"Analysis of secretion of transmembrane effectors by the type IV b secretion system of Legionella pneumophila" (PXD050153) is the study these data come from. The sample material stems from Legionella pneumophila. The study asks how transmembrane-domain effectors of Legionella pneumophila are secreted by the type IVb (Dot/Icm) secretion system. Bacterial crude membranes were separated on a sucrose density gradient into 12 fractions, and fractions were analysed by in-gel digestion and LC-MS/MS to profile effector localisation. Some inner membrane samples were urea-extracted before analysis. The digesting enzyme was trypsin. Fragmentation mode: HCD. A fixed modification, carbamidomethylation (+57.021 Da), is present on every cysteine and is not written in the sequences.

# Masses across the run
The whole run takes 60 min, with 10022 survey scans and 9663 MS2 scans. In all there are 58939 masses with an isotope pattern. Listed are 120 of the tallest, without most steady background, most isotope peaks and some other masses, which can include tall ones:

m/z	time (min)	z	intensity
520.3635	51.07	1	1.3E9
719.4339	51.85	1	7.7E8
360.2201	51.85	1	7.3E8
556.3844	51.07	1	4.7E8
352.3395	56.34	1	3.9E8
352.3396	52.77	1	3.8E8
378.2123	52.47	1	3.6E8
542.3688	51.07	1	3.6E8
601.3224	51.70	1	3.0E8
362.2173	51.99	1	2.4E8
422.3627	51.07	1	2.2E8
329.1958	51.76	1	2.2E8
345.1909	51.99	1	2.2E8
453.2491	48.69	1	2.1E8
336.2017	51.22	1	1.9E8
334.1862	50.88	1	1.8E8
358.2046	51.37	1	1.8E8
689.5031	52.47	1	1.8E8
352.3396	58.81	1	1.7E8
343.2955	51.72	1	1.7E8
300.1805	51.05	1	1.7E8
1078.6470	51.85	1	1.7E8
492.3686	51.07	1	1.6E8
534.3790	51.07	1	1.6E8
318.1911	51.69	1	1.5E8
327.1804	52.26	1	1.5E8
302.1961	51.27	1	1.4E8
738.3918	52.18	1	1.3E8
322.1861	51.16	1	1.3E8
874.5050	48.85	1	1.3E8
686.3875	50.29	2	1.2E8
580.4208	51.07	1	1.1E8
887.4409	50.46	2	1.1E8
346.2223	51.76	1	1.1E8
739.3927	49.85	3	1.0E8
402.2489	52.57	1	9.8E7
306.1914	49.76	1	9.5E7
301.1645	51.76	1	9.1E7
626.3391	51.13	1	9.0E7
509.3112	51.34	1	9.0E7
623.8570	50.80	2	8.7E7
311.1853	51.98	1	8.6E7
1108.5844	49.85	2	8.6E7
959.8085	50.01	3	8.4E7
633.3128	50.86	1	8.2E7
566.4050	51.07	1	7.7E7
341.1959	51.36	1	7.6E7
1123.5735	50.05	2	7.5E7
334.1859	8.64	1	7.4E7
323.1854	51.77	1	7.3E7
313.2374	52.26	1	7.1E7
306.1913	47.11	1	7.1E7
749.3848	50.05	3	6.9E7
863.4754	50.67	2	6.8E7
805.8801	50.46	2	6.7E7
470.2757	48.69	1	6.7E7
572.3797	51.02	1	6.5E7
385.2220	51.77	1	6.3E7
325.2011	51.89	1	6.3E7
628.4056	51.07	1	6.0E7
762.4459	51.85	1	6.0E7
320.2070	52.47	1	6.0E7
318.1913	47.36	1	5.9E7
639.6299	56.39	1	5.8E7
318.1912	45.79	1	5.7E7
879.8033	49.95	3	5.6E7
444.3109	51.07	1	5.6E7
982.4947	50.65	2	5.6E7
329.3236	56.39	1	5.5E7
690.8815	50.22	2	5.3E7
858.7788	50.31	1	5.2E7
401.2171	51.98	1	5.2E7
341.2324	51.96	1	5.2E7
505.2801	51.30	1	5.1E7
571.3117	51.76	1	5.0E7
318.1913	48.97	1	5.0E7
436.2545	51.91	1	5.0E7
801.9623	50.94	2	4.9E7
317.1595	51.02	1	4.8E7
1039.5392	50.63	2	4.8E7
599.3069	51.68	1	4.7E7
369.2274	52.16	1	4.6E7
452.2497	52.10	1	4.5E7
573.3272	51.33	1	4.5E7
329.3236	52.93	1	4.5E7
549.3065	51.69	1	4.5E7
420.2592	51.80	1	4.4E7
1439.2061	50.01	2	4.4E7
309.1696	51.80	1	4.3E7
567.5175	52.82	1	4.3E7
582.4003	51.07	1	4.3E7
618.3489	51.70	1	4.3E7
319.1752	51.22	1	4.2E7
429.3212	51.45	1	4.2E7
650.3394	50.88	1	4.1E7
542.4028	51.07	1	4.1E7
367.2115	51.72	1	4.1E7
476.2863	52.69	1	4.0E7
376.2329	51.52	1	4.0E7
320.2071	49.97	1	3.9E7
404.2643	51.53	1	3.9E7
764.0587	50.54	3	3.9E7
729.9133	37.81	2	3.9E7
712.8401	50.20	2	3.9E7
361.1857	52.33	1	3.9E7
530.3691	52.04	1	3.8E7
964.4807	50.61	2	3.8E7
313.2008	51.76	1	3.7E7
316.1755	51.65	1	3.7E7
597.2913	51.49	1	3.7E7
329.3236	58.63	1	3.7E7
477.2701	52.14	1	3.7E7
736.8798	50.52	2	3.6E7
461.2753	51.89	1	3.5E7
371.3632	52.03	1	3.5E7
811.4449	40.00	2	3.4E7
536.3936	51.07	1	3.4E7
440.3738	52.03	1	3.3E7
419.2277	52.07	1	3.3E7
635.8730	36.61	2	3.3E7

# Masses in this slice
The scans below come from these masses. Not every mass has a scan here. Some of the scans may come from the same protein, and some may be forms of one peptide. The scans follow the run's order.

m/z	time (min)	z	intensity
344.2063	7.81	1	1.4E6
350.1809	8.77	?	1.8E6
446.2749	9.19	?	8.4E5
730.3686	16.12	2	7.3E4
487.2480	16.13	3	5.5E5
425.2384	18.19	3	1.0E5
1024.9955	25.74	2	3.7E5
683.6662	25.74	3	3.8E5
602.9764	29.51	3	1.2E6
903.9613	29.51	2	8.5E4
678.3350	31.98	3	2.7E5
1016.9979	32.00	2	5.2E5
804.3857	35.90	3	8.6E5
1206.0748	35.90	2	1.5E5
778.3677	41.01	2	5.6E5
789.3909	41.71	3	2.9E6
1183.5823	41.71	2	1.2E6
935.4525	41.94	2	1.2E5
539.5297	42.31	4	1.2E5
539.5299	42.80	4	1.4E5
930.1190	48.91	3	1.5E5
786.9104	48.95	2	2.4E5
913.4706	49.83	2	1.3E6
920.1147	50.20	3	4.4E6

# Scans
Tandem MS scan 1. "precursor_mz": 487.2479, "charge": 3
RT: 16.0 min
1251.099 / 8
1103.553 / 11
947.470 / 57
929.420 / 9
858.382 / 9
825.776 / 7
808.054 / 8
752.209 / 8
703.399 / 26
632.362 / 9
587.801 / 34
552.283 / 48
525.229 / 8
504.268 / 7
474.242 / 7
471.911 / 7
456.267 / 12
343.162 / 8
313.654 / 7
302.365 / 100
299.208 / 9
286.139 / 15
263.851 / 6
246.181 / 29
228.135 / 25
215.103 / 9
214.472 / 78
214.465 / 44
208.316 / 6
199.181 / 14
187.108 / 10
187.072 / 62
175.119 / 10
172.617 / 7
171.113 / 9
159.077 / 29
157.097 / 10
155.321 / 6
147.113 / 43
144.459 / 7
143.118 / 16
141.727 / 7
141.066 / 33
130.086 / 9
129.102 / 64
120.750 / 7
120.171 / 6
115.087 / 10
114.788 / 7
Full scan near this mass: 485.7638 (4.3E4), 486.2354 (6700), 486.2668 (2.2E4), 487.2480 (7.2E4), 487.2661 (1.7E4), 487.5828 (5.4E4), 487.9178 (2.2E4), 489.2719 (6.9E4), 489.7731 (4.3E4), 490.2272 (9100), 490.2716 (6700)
What each peak is:
  147.113 y1
  246.181 y2
  504.268 y4
  632.362 y5
  703.399 y6
  947.470 y8
  474.242 y8²⁺
  1103.553 y10
  552.283 y10²⁺
  587.801 y11²⁺
  187.072 b2
  286.139 b3
  129.102 y1-H2O
  130.086 y1-NH3
  159.077 a2
  228.135 VAG internal
  343.162 DVAG internal
Candidates: {"ADVAGVDEAKEEVK": "near certain, 99%"}

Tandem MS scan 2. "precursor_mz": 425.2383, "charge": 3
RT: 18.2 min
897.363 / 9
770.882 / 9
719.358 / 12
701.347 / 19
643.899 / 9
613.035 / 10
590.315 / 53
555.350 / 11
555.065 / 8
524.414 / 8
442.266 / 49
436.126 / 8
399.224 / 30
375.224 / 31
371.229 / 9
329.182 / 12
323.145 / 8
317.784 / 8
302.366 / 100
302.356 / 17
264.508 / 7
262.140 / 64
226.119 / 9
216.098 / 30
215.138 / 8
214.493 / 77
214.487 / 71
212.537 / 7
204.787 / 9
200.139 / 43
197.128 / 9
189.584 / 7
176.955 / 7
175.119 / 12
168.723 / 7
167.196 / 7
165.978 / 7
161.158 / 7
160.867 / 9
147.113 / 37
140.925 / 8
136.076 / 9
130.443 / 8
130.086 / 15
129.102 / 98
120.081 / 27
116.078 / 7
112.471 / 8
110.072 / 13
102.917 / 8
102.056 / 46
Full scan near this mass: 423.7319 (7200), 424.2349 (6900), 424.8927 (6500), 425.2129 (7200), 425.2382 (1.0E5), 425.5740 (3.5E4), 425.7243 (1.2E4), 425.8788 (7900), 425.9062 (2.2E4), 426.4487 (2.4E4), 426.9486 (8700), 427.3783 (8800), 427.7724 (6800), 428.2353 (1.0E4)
What each peak is:
  147.113 y1
  262.140 y2
  375.224 y3
  590.315 y5
  719.358 y6
  200.139 b2
  329.182 b3
  442.266 b4
  555.350 b5
  129.102 y1-H2O
  130.086 y1-NH3
  701.347 y6-H2O
  371.229 KEI internal
  102.056 imm E
Candidates: {"AKEILETNIDK": "near certain, 99%"}

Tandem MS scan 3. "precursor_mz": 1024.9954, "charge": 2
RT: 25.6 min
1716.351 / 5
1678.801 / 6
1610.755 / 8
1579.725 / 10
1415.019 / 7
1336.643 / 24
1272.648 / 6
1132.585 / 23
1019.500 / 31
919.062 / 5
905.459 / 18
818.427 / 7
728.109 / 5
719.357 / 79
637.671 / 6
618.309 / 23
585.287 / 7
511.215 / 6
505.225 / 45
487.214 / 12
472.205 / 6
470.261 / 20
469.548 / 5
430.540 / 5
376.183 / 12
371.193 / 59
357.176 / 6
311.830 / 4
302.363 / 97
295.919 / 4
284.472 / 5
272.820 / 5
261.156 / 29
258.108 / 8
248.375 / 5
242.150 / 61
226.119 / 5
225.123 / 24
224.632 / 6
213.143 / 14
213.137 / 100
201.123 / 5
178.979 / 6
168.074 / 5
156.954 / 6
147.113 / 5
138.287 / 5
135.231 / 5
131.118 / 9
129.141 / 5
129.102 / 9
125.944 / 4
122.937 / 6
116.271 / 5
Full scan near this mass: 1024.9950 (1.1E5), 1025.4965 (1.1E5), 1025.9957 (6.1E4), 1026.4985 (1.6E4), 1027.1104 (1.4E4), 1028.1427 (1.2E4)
What each peak is:
  147.113 y1
  261.156 y2
  376.183 y3
  505.225 y4
  618.309 y5
  719.357 y6
  818.427 y7
  905.459 y8
  1019.500 y9
  1132.585 y10
  1336.643 y12
  1579.725 y14
  1678.801 y15
  242.150 b2
  371.193 b3
  470.261 b4
  585.287 b5
  129.102 y1-H2O
  487.214 y4-H2O
  1272.648 y12-CH4SO
  225.123 b2-NH3
  201.123 VT internal
  258.108 QE internal
  357.176 QEV internal
  472.205 QEVD internal
Candidates: {"LQEVDQGM(ox)INSVTIEDNK": "near certain, 99%"}

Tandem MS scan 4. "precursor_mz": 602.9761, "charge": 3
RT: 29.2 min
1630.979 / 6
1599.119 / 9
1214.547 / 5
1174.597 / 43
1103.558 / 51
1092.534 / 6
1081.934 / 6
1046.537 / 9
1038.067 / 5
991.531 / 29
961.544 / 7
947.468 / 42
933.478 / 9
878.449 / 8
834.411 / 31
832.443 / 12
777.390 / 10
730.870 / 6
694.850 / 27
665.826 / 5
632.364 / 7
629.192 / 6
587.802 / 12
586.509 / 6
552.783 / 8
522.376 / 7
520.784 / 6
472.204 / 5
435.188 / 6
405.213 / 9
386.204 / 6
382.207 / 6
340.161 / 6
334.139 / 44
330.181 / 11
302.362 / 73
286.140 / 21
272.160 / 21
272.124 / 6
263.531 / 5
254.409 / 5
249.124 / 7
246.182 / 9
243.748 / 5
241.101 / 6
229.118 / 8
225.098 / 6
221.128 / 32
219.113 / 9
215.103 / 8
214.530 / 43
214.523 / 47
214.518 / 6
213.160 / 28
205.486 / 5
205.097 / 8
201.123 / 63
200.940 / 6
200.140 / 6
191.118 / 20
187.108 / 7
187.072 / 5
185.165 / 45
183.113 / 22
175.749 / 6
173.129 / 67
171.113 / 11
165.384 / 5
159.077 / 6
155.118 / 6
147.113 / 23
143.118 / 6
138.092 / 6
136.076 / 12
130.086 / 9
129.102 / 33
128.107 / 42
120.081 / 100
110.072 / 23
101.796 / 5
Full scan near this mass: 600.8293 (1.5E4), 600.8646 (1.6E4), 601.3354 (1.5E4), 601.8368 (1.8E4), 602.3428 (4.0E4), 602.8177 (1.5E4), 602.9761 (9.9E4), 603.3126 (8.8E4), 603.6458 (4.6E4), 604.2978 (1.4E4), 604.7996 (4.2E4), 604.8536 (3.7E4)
Relative to scan 1, this peptide measures about 347.18 Da heavier. The peaks in common include that scan's y1, y2, y5, y8, y10 and y11²⁺.
What each peak is:
  147.113 y1
  246.182 y2
  632.364 y5
  832.443 y7
  947.468 y8
  1046.537 y9
  1103.558 y10
  1174.597 y11
  587.802 y11²⁺
  694.850 y13²⁺
  201.123 b2
  129.102 y1-H2O
  130.086 y1-NH3
  183.113 b2-H2O
  330.181 b3-H2O
  173.129 a2
  272.124 GVD internal
  286.140 ADV internal
  334.139 FAD internal
  435.188 TFAD internal
  120.081 imm F
Candidates: {"VTFADVAGVDEAKEEVK": "near certain, 99%"}

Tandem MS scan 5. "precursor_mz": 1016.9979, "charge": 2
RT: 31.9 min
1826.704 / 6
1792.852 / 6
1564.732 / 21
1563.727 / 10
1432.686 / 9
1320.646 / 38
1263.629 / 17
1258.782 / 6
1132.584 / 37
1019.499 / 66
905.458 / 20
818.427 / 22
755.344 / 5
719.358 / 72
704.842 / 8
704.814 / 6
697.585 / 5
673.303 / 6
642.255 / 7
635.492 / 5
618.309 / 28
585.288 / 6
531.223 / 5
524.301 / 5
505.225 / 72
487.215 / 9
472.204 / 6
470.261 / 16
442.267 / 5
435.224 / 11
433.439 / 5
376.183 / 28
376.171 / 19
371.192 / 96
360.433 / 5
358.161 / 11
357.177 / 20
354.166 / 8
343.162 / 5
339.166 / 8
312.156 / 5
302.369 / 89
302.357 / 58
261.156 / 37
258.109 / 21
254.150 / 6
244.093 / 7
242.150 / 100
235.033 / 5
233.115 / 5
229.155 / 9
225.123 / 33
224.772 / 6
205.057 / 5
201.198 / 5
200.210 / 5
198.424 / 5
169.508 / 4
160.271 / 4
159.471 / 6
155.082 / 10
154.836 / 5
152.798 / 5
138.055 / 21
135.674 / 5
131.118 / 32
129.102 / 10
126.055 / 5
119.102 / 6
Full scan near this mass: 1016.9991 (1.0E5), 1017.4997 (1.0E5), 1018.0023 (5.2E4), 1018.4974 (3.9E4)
Compared with scan 3, the neutral mass is about 16.00 Da lighter. Recurring here: that scan's y3, y4, y5, y6, y7, y8, y9 and y10. Moved by the same mass: scan 3's y12 to 1320.646, y14 to 1563.727.
What each peak is:
  261.156 y2
  376.183 y3
  505.225 y4
  618.309 y5
  719.358 y6
  818.427 y7
  905.458 y8
  1019.499 y9
  1132.584 y10
  1263.629 y11
  1320.646 y12
  1563.727 y14
  242.150 b2
  371.192 b3
  470.261 b4
  585.288 b5
  129.102 y1-H2O
  487.215 y4-H2O
  225.123 b2-NH3
  354.166 b3-NH3
  442.267 a4
  244.093 DQ internal
  258.109 QE internal
  339.166 QEV-H2O internal
  343.162 VDQ internal
  357.177 QEV internal
  358.161 IED internal
  472.204 QEVD internal
Candidates: {"LQEVDQGMINSVTIEDNK": "near certain, 99%"}

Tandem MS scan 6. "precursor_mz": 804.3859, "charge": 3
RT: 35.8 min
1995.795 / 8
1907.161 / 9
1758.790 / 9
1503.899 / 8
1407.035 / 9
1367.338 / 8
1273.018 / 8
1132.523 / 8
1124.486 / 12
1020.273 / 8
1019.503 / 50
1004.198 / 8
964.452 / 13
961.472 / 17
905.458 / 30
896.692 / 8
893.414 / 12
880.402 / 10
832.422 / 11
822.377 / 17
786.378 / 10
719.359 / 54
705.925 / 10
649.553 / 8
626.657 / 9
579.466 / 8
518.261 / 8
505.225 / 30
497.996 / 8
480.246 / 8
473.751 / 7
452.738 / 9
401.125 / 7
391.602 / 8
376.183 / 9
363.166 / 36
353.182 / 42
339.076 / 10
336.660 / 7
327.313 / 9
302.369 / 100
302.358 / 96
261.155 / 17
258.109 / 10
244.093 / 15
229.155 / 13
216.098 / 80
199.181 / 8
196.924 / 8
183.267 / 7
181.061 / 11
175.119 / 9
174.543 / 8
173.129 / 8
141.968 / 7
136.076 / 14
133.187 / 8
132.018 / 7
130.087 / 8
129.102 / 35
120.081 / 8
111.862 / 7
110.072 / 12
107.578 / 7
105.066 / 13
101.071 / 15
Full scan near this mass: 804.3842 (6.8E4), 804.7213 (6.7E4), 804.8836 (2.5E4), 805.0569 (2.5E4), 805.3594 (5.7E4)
Against scan 3, the neutral mass is about 362.16 Da heavier. Recurring here: scan 3's y2, y3, y4, y6, y8 and y9. Shifted by that mass: that scan's b4 to 832.422 (b7 here).
What each peak is:
  261.155 y2
  376.183 y3
  505.225 y4
  719.359 y6
  905.458 y8
  1019.503 y9
  216.098 b2
  363.166 b3
  832.422 b7
  1132.523 b10
  129.102 y1-H2O
  130.087 y1-NH3
  518.261 FLQE internal
  101.071 imm Q
  120.081 imm F
Candidates: {"SQFLQEVDQGM(ox)INSVTIEDNK": "near certain, 99%"}

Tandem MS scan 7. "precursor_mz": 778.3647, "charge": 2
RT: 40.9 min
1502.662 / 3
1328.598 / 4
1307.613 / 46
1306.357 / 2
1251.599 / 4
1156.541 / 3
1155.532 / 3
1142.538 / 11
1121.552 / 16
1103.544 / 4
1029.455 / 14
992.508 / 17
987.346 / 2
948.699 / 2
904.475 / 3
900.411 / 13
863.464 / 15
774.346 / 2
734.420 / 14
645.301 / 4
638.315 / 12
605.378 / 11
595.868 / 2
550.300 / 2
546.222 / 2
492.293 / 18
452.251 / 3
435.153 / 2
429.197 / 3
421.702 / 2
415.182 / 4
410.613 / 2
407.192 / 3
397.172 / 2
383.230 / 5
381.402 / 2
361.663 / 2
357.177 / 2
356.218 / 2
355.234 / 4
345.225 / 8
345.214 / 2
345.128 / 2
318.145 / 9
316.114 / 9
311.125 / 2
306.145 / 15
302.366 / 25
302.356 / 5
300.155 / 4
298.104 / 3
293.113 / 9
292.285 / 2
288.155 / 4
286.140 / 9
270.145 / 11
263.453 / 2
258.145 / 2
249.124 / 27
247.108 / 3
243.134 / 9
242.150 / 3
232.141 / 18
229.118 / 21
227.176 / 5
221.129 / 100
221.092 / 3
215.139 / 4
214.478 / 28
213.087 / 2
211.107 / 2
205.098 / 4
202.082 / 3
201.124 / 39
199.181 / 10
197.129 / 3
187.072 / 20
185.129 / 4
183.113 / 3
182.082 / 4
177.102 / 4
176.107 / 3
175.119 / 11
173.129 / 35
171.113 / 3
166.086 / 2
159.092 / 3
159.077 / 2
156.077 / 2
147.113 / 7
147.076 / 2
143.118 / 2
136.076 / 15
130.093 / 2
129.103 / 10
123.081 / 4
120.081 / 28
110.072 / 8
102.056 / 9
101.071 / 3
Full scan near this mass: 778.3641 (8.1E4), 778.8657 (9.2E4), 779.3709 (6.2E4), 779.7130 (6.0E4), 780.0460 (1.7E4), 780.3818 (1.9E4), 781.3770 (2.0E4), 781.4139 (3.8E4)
What each peak is:
  175.119 y1
  232.141 y2
  345.225 y3
  492.293 y4
  605.378 y5
  734.420 y6
  863.464 y7
  992.508 y8
  1121.552 y9
  1307.613 y11
  249.124 b2
  306.145 b3
  1103.544 y9-H2O
  645.301 y11-H2O²⁺
  546.222 b5-H2O
  221.129 a2
  143.118 LG-CO internal
  159.077 GE-CO internal
  171.113 LG internal
  177.102 FG-CO internal
  187.072 GE internal
  205.098 FG internal
  215.139 EI-CO internal
  243.134 EI internal
  298.104 GEE-H2O internal
  316.114 GEE internal
  102.056 imm E
  120.081 imm F
Candidates: {"TFGEEEEEIFLGR": "near certain, 99%"}

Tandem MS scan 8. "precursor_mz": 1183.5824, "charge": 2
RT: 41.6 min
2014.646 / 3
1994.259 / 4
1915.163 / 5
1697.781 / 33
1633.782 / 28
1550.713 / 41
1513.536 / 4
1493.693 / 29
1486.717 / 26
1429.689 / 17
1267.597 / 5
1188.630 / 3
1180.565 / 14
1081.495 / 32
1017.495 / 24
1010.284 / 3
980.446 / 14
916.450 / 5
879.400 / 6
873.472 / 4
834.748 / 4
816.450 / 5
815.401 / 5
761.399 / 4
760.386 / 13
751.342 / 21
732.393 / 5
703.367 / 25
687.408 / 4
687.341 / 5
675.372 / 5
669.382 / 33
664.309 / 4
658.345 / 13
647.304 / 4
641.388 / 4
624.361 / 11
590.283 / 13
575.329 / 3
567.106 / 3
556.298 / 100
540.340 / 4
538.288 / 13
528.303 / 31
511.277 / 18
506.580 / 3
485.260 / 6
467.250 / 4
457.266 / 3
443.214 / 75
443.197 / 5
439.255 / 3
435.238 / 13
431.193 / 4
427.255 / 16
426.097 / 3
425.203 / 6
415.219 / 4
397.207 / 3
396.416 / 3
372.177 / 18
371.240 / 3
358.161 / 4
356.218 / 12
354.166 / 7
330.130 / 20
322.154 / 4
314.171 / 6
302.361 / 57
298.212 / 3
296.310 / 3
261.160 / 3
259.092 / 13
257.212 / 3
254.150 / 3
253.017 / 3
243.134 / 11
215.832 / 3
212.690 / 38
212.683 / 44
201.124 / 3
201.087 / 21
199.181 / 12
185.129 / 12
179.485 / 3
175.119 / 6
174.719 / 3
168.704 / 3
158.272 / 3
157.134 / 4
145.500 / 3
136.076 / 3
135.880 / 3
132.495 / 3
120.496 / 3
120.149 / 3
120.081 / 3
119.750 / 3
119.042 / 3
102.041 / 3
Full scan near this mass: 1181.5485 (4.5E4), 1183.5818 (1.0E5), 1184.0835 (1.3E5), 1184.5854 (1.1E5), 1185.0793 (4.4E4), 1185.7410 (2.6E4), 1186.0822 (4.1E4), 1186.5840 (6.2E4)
What each peak is:
  175.119 y1
  322.154 y2
  435.238 y3
  664.309 y5
  751.342 y6
  879.400 y8
  980.446 y9
  1081.495 y10
  1180.565 y11
  1267.597 y12
  1493.693 y14
  1550.713 y15
  1697.781 y16
  185.129 b2
  314.171 b3
  443.214 b4
  556.298 b5
  669.382 b6
  816.450 b7
  873.472 b8
  371.240 y3-CH4SO
  687.341 y6-CH4SO
  815.401 y8-CH4SO
  916.450 y9-CH4SO
  1017.495 y10-CH4SO
  1429.689 y14-CH4SO
  1486.717 y15-CH4SO
  1633.782 y16-CH4SO
  425.203 b4-H2O
  538.288 b5-H2O
  157.134 a2
  415.219 a4
  528.303 a5
  641.388 a6
  201.087 AE internal
  201.124 VT internal
  243.134 EL internal
  259.092 EE internal
  261.160 IF internal
  330.130 AEE internal
  354.166 EEL-H2O internal
  356.218 ELI internal
  372.177 EEL internal
  431.193 FGPE internal
  485.260 EELI internal
  120.081 imm F
Candidates: {"IAEELIFGPESVTTGASNDIM(ox)R": "near certain, 99%"}

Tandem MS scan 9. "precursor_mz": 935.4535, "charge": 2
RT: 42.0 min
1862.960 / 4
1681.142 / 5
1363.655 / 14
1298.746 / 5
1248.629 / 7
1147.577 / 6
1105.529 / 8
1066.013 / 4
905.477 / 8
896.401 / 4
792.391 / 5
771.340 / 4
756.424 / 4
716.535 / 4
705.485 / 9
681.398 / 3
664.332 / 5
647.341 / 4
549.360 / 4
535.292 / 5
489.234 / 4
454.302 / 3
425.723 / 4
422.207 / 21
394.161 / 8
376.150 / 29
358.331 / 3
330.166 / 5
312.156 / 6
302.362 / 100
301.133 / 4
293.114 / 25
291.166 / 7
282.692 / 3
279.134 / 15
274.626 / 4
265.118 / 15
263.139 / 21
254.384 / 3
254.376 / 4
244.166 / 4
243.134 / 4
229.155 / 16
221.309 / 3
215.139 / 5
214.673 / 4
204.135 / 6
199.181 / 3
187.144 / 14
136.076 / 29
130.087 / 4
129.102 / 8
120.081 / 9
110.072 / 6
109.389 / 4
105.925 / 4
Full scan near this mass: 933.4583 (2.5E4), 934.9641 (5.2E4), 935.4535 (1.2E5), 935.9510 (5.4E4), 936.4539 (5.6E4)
What each peak is:
  204.135 y2
  291.166 y3
  422.207 y4
  535.292 y5
  664.332 y6
  792.391 y7
  905.477 y8
  1147.577 y10
  1248.629 y11
  1363.655 y12
  293.114 b2
  394.161 b3
  129.102 y1-H2O
  130.087 y1-NH3
  376.150 b3-H2O
  489.234 b4-H2O
  265.118 a2
  312.156 TID-H2O internal
  330.166 TID internal
  136.076 imm Y
Candidates: {"YETIDTNQIQEIMSGK": "near certain, 99%"}

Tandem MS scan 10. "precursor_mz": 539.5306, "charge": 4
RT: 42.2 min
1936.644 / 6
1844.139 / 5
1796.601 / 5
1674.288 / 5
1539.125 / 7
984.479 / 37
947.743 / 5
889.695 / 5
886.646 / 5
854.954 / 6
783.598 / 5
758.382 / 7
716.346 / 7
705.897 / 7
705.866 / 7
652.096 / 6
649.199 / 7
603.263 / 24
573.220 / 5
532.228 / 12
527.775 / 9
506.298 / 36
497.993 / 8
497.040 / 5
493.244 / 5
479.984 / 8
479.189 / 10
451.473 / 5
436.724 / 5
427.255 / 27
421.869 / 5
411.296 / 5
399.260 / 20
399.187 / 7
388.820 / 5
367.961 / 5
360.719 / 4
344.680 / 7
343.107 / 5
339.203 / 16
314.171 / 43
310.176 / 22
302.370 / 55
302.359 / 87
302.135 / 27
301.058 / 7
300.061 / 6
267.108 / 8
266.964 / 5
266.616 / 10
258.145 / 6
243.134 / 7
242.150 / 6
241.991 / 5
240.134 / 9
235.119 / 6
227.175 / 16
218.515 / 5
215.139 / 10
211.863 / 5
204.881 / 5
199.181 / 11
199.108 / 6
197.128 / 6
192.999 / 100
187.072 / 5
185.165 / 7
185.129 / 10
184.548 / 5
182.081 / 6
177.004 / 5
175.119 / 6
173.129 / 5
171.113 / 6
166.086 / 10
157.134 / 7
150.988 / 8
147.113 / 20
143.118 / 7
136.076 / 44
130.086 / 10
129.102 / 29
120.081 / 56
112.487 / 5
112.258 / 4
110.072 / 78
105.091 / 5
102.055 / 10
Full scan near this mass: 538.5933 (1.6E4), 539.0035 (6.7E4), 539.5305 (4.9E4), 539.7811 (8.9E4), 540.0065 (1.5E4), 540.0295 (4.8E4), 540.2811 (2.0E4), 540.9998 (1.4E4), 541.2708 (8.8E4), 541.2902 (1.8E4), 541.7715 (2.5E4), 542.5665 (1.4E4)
What each peak is:
  147.113 y1
  310.176 y2
  506.298 y4
  758.382 y6
  984.479 y8
  267.108 b2
  532.228 b5
  266.616 b5²⁺
  603.263 b6
  302.135 b6²⁺
  716.346 b7
  436.724 b9²⁺
  129.102 y1-H2O
  130.086 y1-NH3
  527.775 b11-H2O²⁺
  240.134 GLS-H2O internal
  258.145 GLS internal
  479.189 PEHD internal
  102.055 imm E
  110.072 imm H
  136.076 imm Y
Candidates: {"HEAGHAIVGLSVPEHDPVYK": "near certain, 99%"}

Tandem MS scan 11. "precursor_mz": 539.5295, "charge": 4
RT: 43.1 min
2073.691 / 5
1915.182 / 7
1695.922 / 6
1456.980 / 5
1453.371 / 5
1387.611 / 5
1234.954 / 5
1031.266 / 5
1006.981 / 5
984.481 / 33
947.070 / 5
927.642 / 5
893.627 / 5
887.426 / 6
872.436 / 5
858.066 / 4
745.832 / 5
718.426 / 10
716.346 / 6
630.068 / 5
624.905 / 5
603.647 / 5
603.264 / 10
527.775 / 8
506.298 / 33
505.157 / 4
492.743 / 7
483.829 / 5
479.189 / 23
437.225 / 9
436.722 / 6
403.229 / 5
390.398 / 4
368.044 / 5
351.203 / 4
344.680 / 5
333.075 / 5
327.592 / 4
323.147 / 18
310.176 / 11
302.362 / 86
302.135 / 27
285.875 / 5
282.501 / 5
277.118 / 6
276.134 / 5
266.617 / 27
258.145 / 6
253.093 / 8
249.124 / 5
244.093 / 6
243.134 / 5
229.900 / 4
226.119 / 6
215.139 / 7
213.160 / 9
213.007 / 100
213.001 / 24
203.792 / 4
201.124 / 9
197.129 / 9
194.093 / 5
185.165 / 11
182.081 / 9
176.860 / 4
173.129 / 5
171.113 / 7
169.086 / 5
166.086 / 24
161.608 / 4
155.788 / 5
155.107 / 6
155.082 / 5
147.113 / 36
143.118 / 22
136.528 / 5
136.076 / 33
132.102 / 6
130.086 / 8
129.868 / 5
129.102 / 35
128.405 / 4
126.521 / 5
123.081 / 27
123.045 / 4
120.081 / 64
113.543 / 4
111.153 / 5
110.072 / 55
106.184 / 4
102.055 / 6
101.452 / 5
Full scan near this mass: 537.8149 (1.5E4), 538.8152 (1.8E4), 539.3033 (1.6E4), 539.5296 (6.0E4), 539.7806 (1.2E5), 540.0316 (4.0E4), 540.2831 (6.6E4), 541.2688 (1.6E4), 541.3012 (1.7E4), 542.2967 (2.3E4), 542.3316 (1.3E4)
The same precursor as scan 10. The peaks in common include scan 10's b6, b6²⁺, b7, b9²⁺, y1, y2, y4 and y8.
What each peak is:
  147.113 y1
  310.176 y2
  506.298 y4
  887.426 y7
  984.481 y8
  492.743 y8²⁺
  266.617 b5²⁺
  603.264 b6
  302.135 b6²⁺
  716.346 b7
  872.436 b9
  436.722 b9²⁺
  129.102 y1-H2O
  130.086 y1-NH3
  527.775 b11-H2O²⁺
  258.145 GLS internal
  479.189 PEHD internal
  102.055 imm E
  110.072 imm H
  136.076 imm Y
Candidates: {"HEAGHAIVGLSVPEHDPVYK": "very likely, 90%"}

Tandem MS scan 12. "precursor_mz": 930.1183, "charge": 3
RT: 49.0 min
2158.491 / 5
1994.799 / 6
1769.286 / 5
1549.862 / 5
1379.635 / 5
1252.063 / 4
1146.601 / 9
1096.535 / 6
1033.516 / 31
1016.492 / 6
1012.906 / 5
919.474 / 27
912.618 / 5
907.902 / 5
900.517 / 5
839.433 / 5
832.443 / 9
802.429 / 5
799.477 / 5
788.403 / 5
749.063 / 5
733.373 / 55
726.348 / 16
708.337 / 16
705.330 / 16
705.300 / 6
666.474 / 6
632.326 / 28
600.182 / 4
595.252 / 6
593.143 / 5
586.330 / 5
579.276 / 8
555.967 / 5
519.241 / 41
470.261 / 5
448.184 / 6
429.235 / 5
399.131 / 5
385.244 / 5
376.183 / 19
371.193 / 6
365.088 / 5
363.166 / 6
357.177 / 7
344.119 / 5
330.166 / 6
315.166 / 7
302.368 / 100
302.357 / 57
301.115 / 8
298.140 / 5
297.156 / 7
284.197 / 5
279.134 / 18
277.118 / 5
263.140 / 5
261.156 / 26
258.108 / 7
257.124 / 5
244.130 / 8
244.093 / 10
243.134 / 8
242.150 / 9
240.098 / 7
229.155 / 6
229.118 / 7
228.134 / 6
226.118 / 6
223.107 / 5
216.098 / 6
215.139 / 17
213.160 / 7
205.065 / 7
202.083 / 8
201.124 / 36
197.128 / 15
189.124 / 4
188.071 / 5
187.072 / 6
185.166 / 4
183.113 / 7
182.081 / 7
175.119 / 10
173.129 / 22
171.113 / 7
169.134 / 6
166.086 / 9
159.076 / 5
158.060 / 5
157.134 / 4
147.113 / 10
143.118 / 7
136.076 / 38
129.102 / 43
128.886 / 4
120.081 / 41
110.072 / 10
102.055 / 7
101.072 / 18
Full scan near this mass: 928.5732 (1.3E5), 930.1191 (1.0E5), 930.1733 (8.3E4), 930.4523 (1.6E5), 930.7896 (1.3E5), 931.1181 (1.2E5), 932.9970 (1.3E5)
Relative to scan 3, this peptide measures about 739.36 Da heavier. Recurring here: that scan's y1, y2 and y3.
What each peak is:
  147.113 y1
  261.156 y2
  376.183 y3
  519.241 y4
  632.326 y5
  733.373 y6
  832.443 y7
  919.474 y8
  1033.516 y9
  1146.601 y10
  201.124 b2
  579.276 b5
  726.348 b6
  839.433 b7
  1096.535 b9
  129.102 y1-H2O
  244.130 y2-NH3
  1016.492 y9-NH3
  183.113 b2-H2O
  708.337 b6-H2O
  173.129 a2
  297.156 INS-H2O internal
  301.115 DQG internal
  315.166 INS internal
  357.177 QEV internal
  363.166 SQF internal
  371.193 LQE internal
  470.261 LQEV internal
  101.072 imm Q
  102.055 imm E
  120.081 imm F
  136.076 imm Y
Candidates: {"ISYSQFLQEVDQGM(ox)INSVTIE(me)DNK": "very likely, 90%"}

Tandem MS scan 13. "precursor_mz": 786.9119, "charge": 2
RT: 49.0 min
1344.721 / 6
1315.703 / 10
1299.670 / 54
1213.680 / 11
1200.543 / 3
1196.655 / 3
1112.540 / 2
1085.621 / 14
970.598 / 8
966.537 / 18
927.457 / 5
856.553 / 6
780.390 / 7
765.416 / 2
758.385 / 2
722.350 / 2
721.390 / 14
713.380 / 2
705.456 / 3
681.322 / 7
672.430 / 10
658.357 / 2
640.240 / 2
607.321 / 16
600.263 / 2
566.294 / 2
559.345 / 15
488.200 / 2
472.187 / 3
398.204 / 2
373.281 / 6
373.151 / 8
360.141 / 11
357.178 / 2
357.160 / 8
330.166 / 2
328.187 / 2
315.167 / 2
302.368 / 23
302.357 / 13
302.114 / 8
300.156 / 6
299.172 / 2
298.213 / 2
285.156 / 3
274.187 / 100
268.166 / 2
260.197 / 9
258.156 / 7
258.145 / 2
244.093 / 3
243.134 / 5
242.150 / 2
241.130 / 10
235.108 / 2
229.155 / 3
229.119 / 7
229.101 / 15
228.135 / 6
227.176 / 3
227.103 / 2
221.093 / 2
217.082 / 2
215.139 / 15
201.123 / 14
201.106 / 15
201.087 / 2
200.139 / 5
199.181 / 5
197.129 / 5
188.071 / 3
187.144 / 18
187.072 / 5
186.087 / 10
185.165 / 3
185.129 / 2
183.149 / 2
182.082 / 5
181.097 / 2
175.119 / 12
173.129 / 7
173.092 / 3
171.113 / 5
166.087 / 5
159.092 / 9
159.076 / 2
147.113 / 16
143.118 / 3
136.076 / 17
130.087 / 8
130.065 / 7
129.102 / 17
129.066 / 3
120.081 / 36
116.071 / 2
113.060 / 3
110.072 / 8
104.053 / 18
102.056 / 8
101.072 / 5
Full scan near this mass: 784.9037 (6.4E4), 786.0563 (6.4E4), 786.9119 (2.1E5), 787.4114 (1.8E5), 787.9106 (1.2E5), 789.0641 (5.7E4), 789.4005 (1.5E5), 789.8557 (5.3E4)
What each peak is:
  147.113 y1
  260.197 y2
  373.281 y3
  559.345 y5
  672.430 y6
  856.553 y8
  970.598 y9
  1085.621 y10
  1213.680 y11
  1344.721 y12
  721.390 y13²⁺
  229.101 b2
  360.141 b3
  488.200 b4
  1200.543 b11
  129.102 y1-H2O
  130.087 y1-NH3
  1196.655 y11-NH3
  201.106 a2
  298.213 ALL internal
  299.172 NAL internal
  300.156 LGE internal
  357.160 PMQ internal
  472.187 PMQD internal
  101.072 imm Q
  102.056 imm E
  104.053 imm M
Candidates: {"MPMQDNALLGELLK": "near certain, 99%"}

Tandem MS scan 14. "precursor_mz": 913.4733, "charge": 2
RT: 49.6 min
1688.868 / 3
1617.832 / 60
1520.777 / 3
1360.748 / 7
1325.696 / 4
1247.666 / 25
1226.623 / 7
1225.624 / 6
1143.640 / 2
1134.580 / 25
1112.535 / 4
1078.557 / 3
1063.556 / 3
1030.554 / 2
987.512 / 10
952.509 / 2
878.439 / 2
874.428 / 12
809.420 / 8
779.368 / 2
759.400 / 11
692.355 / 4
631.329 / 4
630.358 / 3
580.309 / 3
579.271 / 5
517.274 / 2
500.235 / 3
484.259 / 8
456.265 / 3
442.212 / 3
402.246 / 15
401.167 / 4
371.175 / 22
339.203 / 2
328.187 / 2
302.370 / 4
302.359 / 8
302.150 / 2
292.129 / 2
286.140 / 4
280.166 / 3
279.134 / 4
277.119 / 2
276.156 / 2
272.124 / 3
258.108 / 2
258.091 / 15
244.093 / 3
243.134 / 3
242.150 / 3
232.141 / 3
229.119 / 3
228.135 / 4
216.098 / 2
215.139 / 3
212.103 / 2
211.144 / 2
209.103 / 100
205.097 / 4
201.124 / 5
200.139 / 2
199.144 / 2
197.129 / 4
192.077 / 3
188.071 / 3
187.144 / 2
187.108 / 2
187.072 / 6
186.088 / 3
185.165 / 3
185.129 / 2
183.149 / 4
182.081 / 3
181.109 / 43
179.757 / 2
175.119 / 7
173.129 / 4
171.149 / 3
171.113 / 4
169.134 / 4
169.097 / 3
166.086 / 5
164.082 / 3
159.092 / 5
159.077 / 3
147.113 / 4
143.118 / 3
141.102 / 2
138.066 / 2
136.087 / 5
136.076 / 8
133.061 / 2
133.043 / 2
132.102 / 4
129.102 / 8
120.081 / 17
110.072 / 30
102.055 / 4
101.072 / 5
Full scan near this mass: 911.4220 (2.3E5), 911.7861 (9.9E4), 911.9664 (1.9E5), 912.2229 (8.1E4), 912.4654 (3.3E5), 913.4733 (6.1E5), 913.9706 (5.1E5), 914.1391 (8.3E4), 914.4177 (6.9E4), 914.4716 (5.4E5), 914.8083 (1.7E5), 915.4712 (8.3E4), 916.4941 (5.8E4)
What each peak is:
  175.119 y1
  232.141 y2
  402.246 y4
  517.274 y5
  630.358 y6
  759.400 y7
  874.428 y8
  987.512 y9
  1134.580 y10
  1247.666 y11
  1360.748 y12
  1520.777 y13
  1617.832 y14
  809.420 y14²⁺
  1688.868 y15
  209.103 b2
  579.271 b5
  692.355 b6
  952.509 b8
  181.109 a2
  141.102 AP-CO internal
  143.118 AV-CO internal
  159.077 DA-CO internal
  169.097 AP internal
  171.113 AV internal
  187.072 DA internal
  201.124 ID-CO internal
  215.139 EI-CO internal
  228.135 AVG internal
  229.119 ID internal
  243.134 EI internal
  258.091 PC internal
  286.140 DAV internal
  371.175 PCI internal
  442.212 APCI internal
  484.259 PCII internal
  631.329 PCIIF internal
  102.055 imm E
  110.072 imm H
  120.081 imm F
  133.043 imm C(cam)
Candidates: {"HAPCIIFIDEIDAVGR": "very likely, 90%"}

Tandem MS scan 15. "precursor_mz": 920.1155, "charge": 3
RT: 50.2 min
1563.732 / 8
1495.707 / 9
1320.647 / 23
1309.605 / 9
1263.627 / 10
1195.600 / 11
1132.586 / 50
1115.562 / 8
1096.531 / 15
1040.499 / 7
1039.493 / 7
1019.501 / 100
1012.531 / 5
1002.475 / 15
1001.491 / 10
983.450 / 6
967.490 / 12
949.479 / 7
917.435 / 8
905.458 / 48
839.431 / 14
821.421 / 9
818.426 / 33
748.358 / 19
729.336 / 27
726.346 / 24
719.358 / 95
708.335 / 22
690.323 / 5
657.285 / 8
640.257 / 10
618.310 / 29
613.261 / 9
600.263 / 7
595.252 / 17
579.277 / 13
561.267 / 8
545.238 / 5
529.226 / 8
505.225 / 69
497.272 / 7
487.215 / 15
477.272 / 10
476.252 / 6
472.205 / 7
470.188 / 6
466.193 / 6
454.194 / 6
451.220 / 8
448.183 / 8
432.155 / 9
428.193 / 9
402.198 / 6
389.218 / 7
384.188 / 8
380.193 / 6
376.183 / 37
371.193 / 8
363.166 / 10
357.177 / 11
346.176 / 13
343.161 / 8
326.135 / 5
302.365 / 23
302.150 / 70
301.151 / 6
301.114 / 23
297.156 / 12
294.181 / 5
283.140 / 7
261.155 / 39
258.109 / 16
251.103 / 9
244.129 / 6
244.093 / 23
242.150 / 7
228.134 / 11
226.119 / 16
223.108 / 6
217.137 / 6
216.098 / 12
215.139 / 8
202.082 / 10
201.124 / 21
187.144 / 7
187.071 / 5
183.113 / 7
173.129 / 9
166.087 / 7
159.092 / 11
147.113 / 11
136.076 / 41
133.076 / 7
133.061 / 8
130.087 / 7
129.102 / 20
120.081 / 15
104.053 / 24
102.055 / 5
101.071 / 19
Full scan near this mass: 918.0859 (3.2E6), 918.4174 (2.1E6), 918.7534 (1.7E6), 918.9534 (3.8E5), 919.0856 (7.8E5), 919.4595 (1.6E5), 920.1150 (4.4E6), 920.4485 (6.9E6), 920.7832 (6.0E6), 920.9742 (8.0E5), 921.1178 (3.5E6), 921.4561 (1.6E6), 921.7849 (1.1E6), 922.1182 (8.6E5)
Relative to scan 5, the neutral mass is about 725.34 Da heavier. Shared peaks include scan 5's y6, y7, y8, y9, y10, y11, y12 and y14. Moved by the same mass: that scan's b2 to 967.490 (b8 here), b3 to 1096.531 (b9 here), b4 to 1195.600 (b10 here).
What each peak is:
  147.113 y1
  261.155 y2
  376.183 y3
  505.225 y4
  618.310 y5
  719.358 y6
  818.426 y7
  905.458 y8
  1019.501 y9
  1132.586 y10
  1263.627 y11
  1320.647 y12
  1563.732 y14
  201.124 b2
  451.220 b4
  579.277 b5
  726.346 b6
  839.431 b7
  967.490 b8
  1096.531 b9
  1195.600 b10
  1495.707 b13
  129.102 y1-H2O
  130.087 y1-NH3
  244.129 y2-NH3
  487.215 y4-H2O
  1001.491 y9-H2O
  1002.475 y9-NH3
  1115.562 y10-NH3
  183.113 b2-H2O
  346.176 b3-H2O
  561.267 b5-H2O
  708.335 b6-H2O
  821.421 b7-H2O
  949.479 b8-H2O
  173.129 a2
  187.144 TI-CO internal
  202.082 NS internal
  215.139 TI internal
  216.098 SQ internal
  223.108 SY-CO internal
  228.134 IN internal
  242.150 LQ internal
  244.093 DQ internal
  251.103 SY internal
  258.109 QE internal
  283.140 NSV-H2O internal
  301.114 DQG internal
  301.151 NSV internal
  343.161 VDQ internal
  357.177 QEV internal
  363.166 SQF internal
  371.193 LQE internal
  389.218 QFL internal
  402.198 NSVT internal
  432.155 DQGM internal
  466.193 SYSQ internal
  472.205 QEVD internal
  476.252 SQFL internal
  101.071 imm Q
  102.055 imm E
  104.053 imm M
  120.081 imm F
  136.076 imm Y
Candidates: {"ISYSQFLQEVDQGMINSVTIEDNK": "near certain, 99%"}

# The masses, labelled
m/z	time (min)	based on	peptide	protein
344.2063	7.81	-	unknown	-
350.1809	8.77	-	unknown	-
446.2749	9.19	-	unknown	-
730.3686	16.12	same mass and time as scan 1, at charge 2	ADVAGVDEAKEEVK	ftsH
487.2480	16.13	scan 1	ADVAGVDEAKEEVK	ftsH
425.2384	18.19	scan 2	AKEILETNIDK	ftsH
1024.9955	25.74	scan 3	LQEVDQGM(ox)INSVTIEDNK	ftsH
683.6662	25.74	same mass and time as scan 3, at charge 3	LQEVDQGM(ox)INSVTIEDNK	ftsH
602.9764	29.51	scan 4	VTFADVAGVDEAKEEVK	ftsH
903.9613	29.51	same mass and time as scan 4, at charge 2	VTFADVAGVDEAKEEVK	ftsH
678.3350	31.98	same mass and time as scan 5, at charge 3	LQEVDQGMINSVTIEDNK	ftsH
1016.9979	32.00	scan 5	LQEVDQGMINSVTIEDNK	ftsH
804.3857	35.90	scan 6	SQFLQEVDQGM(ox)INSVTIEDNK	ftsH
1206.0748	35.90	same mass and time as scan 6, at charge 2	SQFLQEVDQGM(ox)INSVTIEDNK	ftsH
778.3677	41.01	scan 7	TFGEEEEEIFLGR	ftsH
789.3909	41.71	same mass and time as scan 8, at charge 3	IAEELIFGPESVTTGASNDIM(ox)R	ftsH
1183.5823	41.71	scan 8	IAEELIFGPESVTTGASNDIM(ox)R	ftsH
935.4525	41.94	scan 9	YETIDTNQIQEIMSGK	ftsH
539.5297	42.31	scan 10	HEAGHAIVGLSVPEHDPVYK	ftsH
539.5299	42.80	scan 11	HEAGHAIVGLSVPEHDPVYK	ftsH
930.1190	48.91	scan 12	ISYSQFLQEVDQGM(ox)INSVTIE(me)DNK	ftsH
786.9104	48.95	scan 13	MPMQDNALLGELLK	ftsH
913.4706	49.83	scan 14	HAPCIIFIDEIDAVGR	ftsH
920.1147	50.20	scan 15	ISYSQFLQEVDQGMINSVTIEDNK	ftsH

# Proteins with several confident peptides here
- Scans 1, 2, 3, 4, 5, 6, 7, 8, 9, 10, 11, 12, 13, 14 and 15: 12 peptides of ATP-dependent zinc metalloprotease FtsH (ftsH, A0AAN5T7W4). These scans cover residues 35-58, 74-87, 153-169, 247-262, 418-437, 478-499, 520-532, 563-573 and 584-599 of its 639 residues.